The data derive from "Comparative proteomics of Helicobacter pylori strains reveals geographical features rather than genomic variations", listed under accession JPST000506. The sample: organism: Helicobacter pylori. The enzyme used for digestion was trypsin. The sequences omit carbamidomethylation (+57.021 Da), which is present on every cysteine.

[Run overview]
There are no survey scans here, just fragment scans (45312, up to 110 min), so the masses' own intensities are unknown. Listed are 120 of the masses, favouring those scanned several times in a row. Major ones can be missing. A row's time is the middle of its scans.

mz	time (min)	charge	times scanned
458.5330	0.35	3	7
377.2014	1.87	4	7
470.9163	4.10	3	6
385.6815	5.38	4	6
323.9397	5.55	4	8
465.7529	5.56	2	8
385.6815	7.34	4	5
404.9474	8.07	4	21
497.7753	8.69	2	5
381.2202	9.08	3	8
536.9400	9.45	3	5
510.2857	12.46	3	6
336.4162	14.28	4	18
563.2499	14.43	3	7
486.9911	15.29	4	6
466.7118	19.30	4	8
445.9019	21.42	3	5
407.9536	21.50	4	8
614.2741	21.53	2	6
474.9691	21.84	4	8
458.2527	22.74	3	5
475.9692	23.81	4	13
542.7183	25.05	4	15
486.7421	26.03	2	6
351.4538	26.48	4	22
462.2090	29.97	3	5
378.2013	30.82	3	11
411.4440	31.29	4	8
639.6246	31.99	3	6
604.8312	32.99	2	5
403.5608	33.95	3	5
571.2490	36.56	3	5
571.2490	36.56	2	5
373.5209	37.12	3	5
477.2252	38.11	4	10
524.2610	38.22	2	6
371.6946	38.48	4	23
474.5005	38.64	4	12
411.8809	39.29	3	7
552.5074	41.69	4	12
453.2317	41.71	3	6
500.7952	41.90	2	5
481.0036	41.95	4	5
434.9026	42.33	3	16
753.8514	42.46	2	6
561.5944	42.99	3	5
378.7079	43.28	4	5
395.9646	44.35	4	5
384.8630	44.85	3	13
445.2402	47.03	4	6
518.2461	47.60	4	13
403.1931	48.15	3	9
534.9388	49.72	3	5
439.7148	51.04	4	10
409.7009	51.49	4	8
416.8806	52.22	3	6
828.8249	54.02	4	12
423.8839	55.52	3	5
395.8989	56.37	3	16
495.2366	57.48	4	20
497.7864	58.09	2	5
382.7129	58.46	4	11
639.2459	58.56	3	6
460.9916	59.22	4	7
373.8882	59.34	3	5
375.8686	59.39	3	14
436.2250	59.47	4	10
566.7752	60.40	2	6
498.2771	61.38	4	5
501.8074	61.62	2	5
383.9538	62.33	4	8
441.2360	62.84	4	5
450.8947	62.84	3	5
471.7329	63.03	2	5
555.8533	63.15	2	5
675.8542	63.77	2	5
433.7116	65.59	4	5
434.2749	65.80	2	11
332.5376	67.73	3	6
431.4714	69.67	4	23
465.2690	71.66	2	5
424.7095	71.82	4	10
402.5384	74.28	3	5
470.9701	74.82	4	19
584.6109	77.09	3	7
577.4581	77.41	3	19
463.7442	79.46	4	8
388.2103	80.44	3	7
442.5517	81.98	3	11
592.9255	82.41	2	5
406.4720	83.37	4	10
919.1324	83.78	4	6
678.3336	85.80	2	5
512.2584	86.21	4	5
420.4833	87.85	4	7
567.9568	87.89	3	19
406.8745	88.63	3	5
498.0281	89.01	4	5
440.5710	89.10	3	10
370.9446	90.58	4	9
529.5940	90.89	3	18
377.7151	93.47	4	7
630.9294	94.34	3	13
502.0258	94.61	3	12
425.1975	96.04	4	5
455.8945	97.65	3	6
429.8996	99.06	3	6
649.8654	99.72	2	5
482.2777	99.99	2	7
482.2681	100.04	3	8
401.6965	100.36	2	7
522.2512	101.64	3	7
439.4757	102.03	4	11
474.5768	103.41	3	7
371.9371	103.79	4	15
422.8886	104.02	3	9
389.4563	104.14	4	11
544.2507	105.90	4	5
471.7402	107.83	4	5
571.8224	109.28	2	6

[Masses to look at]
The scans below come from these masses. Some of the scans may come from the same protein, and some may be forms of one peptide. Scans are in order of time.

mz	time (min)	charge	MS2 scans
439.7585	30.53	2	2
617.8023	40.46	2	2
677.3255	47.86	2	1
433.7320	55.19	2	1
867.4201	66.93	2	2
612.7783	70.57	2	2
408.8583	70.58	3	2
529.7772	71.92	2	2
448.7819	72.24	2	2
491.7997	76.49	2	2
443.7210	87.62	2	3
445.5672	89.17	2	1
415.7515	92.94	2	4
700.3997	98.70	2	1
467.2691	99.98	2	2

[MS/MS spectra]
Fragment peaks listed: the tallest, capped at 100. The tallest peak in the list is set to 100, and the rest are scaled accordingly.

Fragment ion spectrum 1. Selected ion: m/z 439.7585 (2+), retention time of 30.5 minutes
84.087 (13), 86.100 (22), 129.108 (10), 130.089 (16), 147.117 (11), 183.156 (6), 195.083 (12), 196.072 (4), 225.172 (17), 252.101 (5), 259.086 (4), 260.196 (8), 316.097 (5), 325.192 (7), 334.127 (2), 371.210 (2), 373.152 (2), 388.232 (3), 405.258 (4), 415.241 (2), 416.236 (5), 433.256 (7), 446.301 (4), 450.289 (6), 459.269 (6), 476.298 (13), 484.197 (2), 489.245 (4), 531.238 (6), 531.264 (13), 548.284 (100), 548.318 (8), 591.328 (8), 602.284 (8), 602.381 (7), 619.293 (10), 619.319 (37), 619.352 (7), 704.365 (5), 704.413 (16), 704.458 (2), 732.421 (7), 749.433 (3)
Fragment ions: 260.196 -> y2 +IK | 433.256 -> b3 +RLY | 548.284 -> b4 +D | 619.319 -> b5 +A | 130.089 -> y1-NH3 | 415.241 -> b3-H2O | 416.236 -> b3-NH3 | 531.264 -> b4-NH3 | 602.284 -> b5-NH3 | 405.258 -> a3 | 591.328 -> a5
Possible identities:
1. RLYDAIK (prob. 0.55)
Source protein: Probable ATP-binding protein YbiT (RGC63_02545, A0AAW9KN08), if the peptide is right

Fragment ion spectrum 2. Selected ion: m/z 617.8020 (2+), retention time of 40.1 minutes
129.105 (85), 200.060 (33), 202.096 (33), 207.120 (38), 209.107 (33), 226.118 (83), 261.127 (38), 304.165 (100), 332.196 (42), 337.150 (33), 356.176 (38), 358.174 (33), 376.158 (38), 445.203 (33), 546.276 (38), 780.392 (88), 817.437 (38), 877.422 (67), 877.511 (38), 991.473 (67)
Fragment ions: 304.165 -> y2 +ER | 780.392 -> y6 | 991.473 -> y8 +NP | 358.174 -> b3 +DKN | 226.118 -> b2-H2O
Possible identities:
1. DKNPYALEER (prob. 0.90)
Source protein: Exonuclease (BB406_02175, A0AAE5NZJ4)

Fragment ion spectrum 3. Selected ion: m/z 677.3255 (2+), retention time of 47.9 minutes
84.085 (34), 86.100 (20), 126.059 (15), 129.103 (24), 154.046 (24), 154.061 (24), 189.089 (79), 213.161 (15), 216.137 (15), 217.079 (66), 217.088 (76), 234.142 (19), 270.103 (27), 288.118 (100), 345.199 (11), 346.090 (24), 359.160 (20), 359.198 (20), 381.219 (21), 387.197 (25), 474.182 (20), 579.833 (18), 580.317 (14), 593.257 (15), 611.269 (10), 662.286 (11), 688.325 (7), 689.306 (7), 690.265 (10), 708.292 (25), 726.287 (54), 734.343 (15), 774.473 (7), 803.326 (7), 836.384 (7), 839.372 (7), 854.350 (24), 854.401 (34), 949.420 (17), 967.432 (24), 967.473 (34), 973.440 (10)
Fragment ions: 234.142 -> y2 +SK | 381.219 -> y3 +F | 611.269 -> y5 +DD | 726.287 -> y6 +D | 854.401 -> y7 +K | 967.473 -> y8 +I | 217.079 -> b2 +SE | 288.118 -> b3 +A | 973.440 -> b9 | 129.103 -> y1-H2O | 216.137 -> y2-H2O | 593.257 -> y5-H2O | 708.292 -> y6-H2O | 836.384 -> y7-H2O | 270.103 -> b3-H2O | 189.089 -> a2 | 474.182 -> internal KDDD
Possible identities:
1. SEAVIKDDDFSK (prob. 0.98)
Source protein: a variant or close relative of Lytic transglycosylase domain-containing protein (F7218_07805, A0A7K1P222)

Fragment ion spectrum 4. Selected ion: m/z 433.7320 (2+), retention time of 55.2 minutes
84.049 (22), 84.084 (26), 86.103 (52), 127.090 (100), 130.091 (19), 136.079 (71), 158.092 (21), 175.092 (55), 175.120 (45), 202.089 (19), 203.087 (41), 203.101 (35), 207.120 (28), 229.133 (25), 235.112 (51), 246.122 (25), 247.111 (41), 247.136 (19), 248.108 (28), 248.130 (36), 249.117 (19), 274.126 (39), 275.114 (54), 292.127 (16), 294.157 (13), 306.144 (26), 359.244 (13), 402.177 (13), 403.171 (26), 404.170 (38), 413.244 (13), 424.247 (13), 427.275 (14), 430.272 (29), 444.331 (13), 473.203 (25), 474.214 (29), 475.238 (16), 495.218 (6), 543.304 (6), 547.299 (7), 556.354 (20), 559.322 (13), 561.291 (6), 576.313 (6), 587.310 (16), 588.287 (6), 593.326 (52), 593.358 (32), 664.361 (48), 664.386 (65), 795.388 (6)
Fragment ions: 175.120 -> y1 +R | 359.244 -> y3 +IA | 593.358 -> y5 +YA | 664.386 -> y6 +A | 203.087 -> b2 +AM | 274.126 -> b3 +A | 158.092 -> y1-NH3 | 229.133 -> y2-NH3 | 576.313 -> y5-NH3 | 175.092 -> a2 | 136.079 -> immonium Y
Possible identities:
1. AMAYAIAR (prob. 0.95)
Source protein: Lytic transglycosylase domain-containing protein (F7218_07805, A0A7K1P222)

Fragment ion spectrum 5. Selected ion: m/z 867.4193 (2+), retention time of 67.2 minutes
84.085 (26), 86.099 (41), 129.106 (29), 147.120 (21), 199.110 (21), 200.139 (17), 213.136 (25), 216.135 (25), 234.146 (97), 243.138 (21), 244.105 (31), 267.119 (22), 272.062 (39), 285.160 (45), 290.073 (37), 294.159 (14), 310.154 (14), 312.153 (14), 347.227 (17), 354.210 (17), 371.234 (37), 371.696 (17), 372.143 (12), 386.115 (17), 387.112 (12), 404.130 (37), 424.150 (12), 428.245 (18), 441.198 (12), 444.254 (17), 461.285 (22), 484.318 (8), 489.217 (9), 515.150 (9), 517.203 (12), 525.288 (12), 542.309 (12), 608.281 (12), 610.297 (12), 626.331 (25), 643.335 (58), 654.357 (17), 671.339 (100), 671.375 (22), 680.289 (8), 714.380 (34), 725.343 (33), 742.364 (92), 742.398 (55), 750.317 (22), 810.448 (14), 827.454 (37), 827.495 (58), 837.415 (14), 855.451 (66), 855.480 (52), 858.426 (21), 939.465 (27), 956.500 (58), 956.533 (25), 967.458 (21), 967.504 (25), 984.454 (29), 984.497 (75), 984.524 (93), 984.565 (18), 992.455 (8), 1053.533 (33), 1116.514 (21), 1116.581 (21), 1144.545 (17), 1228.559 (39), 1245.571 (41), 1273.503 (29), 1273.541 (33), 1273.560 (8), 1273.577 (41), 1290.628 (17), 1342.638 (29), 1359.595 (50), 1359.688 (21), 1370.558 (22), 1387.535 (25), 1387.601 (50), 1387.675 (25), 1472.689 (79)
Fragment ions: 234.146 -> y2 +SK | 347.227 -> y3 +I | 992.455 -> y8 | 371.234 -> b3 +RTI | 542.309 -> b5 +GN | 671.339 -> b6 +E | 742.398 -> b7 +A | 371.696 -> b7 2+ | 855.480 -> b8 +L | 428.245 -> b8 2+ | 984.524 -> b9 +E | 1144.545 -> b10 +C | 1273.577 -> b11 +E | 1387.601 -> b12 +N | 216.135 -> y2-H2O | 354.210 -> b3-NH3 | 525.288 -> b5-NH3 | 858.426 -> precursor-H2O 2+ | 86.099 -> immonium L/I
Possible identities:
1. RTIGNEALECENISK (prob. 0.99)
Source protein: Probable ATP-binding protein YbiT (RGC63_02545, A0AAW9KN08)

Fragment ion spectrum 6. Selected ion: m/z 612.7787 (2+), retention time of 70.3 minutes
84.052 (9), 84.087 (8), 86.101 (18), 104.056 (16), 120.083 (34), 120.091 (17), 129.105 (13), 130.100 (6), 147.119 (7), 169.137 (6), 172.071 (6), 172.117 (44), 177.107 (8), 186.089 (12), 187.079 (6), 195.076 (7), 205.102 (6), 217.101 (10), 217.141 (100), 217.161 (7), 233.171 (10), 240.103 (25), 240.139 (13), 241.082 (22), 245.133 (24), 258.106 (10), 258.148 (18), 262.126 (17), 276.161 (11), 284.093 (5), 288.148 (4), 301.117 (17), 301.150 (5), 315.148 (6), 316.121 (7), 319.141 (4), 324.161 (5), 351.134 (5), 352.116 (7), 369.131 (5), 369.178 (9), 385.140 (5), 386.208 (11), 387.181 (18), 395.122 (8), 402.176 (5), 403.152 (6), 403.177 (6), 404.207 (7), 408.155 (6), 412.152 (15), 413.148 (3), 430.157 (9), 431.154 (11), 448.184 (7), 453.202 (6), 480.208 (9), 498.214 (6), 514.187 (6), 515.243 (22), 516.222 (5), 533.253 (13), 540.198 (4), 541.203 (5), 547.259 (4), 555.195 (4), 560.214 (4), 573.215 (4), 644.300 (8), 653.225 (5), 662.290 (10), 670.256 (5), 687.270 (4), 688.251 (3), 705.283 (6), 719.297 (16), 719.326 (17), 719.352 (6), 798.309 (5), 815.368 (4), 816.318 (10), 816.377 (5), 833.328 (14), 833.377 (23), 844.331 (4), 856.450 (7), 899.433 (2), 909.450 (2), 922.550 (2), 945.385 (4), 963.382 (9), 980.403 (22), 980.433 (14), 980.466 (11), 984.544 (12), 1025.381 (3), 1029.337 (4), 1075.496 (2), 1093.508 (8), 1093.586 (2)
Fragment ions: 404.207 -> y3 +QEK | 533.253 -> y4 +E | 662.290 -> y5 +E | 719.326 -> y6 +G | 833.377 -> y7 +N | 980.433 -> y8 +F | 1093.508 -> y9 +L | 547.259 -> y9 2+ | 245.133 -> b2 +ML | 258.148 -> y2-H2O | 386.208 -> y3-H2O | 387.181 -> y3-NH3 | 515.243 -> y4-H2O | 516.222 -> y4-NH3 | 644.300 -> y5-H2O | 815.368 -> y7-H2O | 816.318 -> y7-NH3 | 963.382 -> y8-NH3 | 1075.496 -> y9-H2O | 217.141 -> a2 | 319.141 -> internal FNG | 430.157 -> internal NGEE | 448.184 -> internal FNGE | 120.083 -> immonium F
Possible identities:
1. MLFNGEEQEK (prob. 0.99)
Source protein: Probable ATP-binding protein YbiT (RGC63_02545, A0AAW9KN08)

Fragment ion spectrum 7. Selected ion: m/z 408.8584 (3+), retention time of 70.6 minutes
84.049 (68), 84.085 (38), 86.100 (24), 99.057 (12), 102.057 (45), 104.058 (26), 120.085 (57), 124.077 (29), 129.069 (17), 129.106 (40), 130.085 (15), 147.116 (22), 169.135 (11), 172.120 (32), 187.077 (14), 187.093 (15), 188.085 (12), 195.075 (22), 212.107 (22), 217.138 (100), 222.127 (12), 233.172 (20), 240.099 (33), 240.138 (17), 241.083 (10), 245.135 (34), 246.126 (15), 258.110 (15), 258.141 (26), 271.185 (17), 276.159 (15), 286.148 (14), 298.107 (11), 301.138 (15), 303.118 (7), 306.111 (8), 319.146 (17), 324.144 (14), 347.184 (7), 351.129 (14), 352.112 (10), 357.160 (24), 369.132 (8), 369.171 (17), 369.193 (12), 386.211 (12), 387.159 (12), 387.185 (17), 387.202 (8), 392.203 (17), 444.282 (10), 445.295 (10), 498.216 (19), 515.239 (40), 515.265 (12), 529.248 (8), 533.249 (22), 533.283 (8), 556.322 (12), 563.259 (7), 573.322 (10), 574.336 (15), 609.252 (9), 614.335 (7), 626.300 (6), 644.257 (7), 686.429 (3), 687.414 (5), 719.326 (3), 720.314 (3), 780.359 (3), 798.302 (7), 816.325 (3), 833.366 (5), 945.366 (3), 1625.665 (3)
The same neutral mass as scan 6, at another charge and at about the same time. Shared peaks include scan 6's b2, y4, y6 and y7.
Fragment ions: 147.116 -> y1 +K | 276.159 -> y2 +E | 533.249 -> y4 +EQ | 719.326 -> y6 +GE | 833.366 -> y7 +N | 245.135 -> b2 +ML | 392.203 -> b3 +F | 563.259 -> b5 +NG | 130.085 -> y1-NH3 | 258.141 -> y2-H2O | 386.211 -> y3-H2O | 387.185 -> y3-NH3 | 515.239 -> y4-H2O | 816.325 -> y7-NH3 | 217.138 -> a2 | 86.100 -> immonium L/I | 102.057 -> immonium E
Possible identities:
1. MLFNGEEQEK (prob. 0.99)
Source protein: Probable ATP-binding protein YbiT (RGC63_02545, A0AAW9KN08)

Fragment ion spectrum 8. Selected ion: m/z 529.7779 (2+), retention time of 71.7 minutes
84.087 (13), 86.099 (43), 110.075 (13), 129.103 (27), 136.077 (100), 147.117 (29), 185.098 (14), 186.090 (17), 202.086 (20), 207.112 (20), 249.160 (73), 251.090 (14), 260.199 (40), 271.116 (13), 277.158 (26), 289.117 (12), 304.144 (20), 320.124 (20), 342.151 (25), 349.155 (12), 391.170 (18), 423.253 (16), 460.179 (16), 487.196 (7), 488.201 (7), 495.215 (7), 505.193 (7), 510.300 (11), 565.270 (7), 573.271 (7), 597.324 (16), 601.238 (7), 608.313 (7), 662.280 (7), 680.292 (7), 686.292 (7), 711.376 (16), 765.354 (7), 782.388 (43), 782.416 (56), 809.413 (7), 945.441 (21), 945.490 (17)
Fragment ions: 147.117 -> y1 +K | 260.199 -> y2 +L | 510.300 -> y4 +SY | 597.324 -> y5 +S | 711.376 -> y6 +N | 782.416 -> y7 +A | 945.490 -> y8 +Y | 277.158 -> b2 +LY | 129.103 -> y1-H2O | 249.160 -> a2 | 186.090 -> internal AN | 202.086 -> internal NS | 289.117 -> internal NSS | 349.155 -> internal YAN | 86.099 -> immonium L/I | 136.077 -> immonium Y
Possible identities:
1. LYANSSYLK (prob. 0.99)
Source protein: Exonuclease (BB406_02175, A0AAE5NZJ4)

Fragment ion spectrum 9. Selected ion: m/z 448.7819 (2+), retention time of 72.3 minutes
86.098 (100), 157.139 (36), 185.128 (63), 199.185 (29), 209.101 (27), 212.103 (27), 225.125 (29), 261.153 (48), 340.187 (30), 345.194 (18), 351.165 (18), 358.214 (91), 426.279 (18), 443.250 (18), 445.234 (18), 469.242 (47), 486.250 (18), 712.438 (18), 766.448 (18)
Fragment ions: 261.153 -> y2 +NK | 358.214 -> y3 +P | 712.438 -> y6 +LIQ | 185.128 -> b2 +LA | 469.242 -> y4-NH3 | 766.448 -> y7-NH3 | 212.103 -> internal PN | 86.098 -> immonium L/I
Possible identities:
1. LALIQPNK (prob. 0.85)
Source protein: DNA 3'-5' helicase (F7218_06520, A0A7K1P1N3)

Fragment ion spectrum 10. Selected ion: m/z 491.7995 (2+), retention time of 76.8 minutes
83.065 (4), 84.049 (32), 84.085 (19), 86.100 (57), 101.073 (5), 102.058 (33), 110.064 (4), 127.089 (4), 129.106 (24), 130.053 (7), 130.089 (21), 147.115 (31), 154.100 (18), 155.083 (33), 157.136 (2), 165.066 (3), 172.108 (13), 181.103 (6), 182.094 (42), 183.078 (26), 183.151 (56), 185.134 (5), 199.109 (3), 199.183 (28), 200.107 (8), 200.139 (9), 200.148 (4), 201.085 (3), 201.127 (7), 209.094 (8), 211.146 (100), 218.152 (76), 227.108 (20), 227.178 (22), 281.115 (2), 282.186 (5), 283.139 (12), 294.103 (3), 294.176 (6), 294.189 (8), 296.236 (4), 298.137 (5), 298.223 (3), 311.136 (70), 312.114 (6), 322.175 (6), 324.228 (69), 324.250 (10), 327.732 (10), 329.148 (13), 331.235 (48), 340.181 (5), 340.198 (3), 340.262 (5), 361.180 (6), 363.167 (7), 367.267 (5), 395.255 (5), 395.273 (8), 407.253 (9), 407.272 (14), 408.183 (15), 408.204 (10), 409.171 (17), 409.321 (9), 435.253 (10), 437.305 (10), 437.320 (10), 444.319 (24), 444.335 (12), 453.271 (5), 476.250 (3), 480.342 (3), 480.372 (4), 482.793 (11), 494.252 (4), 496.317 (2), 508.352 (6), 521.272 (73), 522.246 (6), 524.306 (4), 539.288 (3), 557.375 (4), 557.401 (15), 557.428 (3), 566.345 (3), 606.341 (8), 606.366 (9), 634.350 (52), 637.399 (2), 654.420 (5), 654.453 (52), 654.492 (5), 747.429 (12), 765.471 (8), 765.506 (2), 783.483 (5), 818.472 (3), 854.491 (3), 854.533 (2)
Fragment ions: 147.115 -> y1 +K | 218.152 -> y2 +A | 331.235 -> y3 +I | 444.319 -> y4 +I | 557.401 -> y5 +L | 654.453 -> y6 +P | 327.732 -> y6 2+ | 783.483 -> y7 +E | 854.533 -> y8 +A | 329.148 -> b3 +QAE | 539.288 -> b5 +PL | 200.139 -> y2-H2O | 201.127 -> y2-NH3 | 182.094 -> b2-H2O | 183.078 -> b2-NH3 | 311.136 -> b3-H2O | 312.114 -> b3-NH3 | 408.183 -> b4-H2O | 409.171 -> b4-NH3 | 521.272 -> b5-H2O | 522.246 -> b5-NH3 | 634.350 -> b6-H2O | 747.429 -> b7-H2O | 818.472 -> b8-H2O | 172.108 -> a2 | 482.793 -> precursor-H2O 2+ | 183.151 -> internal PL-CO | 199.183 -> internal LI-CO | 211.146 -> internal PL | 227.178 -> internal LI | 324.228 -> internal PLI | 340.262 -> internal LII | 453.271 -> internal EPLI | 508.352 -> internal PLIIA
Possible identities:
1. QAEPLIIAK (prob. 0.99)
Source protein: ATP-dependent Clp protease ATP-binding subunit ClpX (clpX, Q9ZJL8)

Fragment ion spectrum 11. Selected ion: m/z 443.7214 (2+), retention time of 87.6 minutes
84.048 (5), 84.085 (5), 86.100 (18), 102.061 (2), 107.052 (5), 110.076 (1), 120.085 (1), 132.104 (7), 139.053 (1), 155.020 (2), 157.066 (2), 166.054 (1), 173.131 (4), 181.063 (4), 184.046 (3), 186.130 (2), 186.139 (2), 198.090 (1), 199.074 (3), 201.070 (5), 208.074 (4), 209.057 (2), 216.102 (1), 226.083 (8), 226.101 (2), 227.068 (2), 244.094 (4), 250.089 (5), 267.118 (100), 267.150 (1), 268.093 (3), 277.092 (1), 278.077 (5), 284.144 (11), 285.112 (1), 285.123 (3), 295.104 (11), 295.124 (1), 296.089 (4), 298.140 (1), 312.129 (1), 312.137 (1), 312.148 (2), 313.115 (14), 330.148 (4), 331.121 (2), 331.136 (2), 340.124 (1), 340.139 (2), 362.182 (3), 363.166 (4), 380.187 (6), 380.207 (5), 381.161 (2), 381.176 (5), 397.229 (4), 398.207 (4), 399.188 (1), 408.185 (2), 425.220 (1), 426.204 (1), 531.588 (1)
Fragment ions: nothing assigned
Possible identities: no reliable match

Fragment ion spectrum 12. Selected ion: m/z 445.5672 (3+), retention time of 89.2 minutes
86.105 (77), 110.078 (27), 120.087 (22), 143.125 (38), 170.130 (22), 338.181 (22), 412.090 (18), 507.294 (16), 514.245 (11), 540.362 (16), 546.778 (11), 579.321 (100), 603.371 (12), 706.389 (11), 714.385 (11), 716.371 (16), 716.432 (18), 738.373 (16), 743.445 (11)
Fragment ions: 338.181 -> y2 +YR | 579.321 -> y5 +AVA | 716.371 -> y6 +H | 546.778 -> y10 2+
Possible identities:
1. IEAGTFHAVAYR (prob. 0.90)
Source protein: DNA 3'-5' helicase (F7218_06520, A0A7K1P1N3)

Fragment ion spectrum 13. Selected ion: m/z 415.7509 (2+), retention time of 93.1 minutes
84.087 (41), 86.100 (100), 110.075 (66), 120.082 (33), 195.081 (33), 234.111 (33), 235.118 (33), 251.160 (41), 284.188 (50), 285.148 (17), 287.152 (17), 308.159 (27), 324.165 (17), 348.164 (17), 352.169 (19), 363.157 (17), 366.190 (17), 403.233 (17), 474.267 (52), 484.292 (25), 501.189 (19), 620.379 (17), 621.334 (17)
Fragment ions: nothing assigned
Possible identities: no confident match

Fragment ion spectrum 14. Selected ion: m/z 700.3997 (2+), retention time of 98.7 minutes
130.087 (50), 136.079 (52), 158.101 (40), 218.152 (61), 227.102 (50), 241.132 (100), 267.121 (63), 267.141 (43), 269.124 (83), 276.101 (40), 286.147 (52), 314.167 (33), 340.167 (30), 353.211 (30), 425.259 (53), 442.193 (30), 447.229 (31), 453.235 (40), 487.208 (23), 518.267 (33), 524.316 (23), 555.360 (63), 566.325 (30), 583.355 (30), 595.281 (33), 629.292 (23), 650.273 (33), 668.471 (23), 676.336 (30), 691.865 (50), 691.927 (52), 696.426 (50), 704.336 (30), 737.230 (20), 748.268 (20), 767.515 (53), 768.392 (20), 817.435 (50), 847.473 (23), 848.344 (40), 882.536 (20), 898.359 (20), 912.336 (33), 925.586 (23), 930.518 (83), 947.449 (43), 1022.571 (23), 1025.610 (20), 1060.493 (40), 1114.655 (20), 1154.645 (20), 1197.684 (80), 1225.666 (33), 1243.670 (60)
Fragment ions: 447.229 -> y5 | 518.267 -> y6 +A | 1114.655 -> y12 | 286.147 -> b2 +RE | 583.355 -> b5 +ALL | 882.536 -> b8 +IVS | 1154.645 -> b12 | 1225.666 -> b13 +A | 1025.610 -> y11-H2O | 269.124 -> b2-NH3 | 566.325 -> b5-NH3 | 555.360 -> a5 | 1197.684 -> a13
Possible identities:
1. REALLIVSASGGAR (prob. 0.90)
Source protein: a variant or close relative of Acetyl-coenzyme A carboxylase carboxyl transferase subunit beta (accD, A0ABD6QZ37)

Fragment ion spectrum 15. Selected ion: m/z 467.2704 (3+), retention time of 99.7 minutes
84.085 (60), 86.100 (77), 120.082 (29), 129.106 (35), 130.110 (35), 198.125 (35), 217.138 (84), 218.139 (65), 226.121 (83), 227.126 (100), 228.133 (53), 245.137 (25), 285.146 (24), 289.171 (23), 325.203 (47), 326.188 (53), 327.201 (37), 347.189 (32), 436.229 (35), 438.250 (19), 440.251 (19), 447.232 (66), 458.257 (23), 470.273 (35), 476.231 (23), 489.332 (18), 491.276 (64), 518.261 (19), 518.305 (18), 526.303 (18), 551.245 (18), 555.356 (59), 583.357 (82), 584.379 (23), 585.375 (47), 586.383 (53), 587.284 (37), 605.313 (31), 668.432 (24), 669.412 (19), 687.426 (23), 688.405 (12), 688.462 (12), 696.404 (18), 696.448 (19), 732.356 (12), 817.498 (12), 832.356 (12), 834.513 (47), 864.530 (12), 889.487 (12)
Fragment ions: 447.232 -> y5 | 470.273 -> b4 | 583.357 -> b5 +L | 587.284 -> y7-H2O | 227.126 -> b4-NH3 2+ | 864.530 -> b8-H2O
Possible identities:
1. REALLIVSASGGAR (prob. 0.90)
Source protein: a variant or close relative of Acetyl-coenzyme A carboxylase carboxyl transferase subunit beta (accD, A0ABD6QZ37)

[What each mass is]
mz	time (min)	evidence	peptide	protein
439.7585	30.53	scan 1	RLYDAIK (uncertain)	Probable ATP-binding protein YbiT (A0AAW9KN08), if the peptide is right
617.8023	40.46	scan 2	DKNPYALEER	Exonuclease (A0AAE5NZJ4)
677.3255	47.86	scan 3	SEAVIKDDDFSK	a variant or close relative of Lytic transglycosylase domain-containing protein (A0A7K1P222)
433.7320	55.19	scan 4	AMAYAIAR	Lytic transglycosylase domain-containing protein (A0A7K1P222)
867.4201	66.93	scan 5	RTIGNEALECENISK	Probable ATP-binding protein YbiT (A0AAW9KN08)
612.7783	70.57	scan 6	MLFNGEEQEK	Probable ATP-binding protein YbiT (A0AAW9KN08)
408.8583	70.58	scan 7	MLFNGEEQEK	Probable ATP-binding protein YbiT (A0AAW9KN08)
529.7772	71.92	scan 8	LYANSSYLK	Exonuclease (A0AAE5NZJ4)
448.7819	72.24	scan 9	LALIQPNK	DNA 3'-5' helicase (A0A7K1P1N3)
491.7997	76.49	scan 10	QAEPLIIAK	clpX
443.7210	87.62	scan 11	not assigned	-
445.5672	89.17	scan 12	IEAGTFHAVAYR	DNA 3'-5' helicase (A0A7K1P1N3)
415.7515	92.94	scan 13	not assigned	-
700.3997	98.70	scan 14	REALLIVSASGGAR	a variant or close relative of accD
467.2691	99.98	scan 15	REALLIVSASGGAR	a variant or close relative of accD

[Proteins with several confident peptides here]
- Scans 2 and 8: 2 peptides of Exonuclease (BB406_02175, A0AAE5NZJ4). These scans cover residues 246-254 and 580-589 of its 778 residues.
- Scans 3 and 4: 2 peptides of Lytic transglycosylase domain-containing protein (F7218_07805, A0A7K1P222) or of its close relatives.
- Scans 5, 6 and 7: 2 peptides of Probable ATP-binding protein YbiT (RGC63_02545, A0AAW9KN08). These scans cover residues 315-329 and 426-435 of its 533 residues. Scan 1 may belong here too.
- Scans 9 and 12: 2 peptides of DNA 3'-5' helicase (F7218_06520, A0A7K1P1N3). These scans cover residues 80-91 and 426-433 of its 676 residues.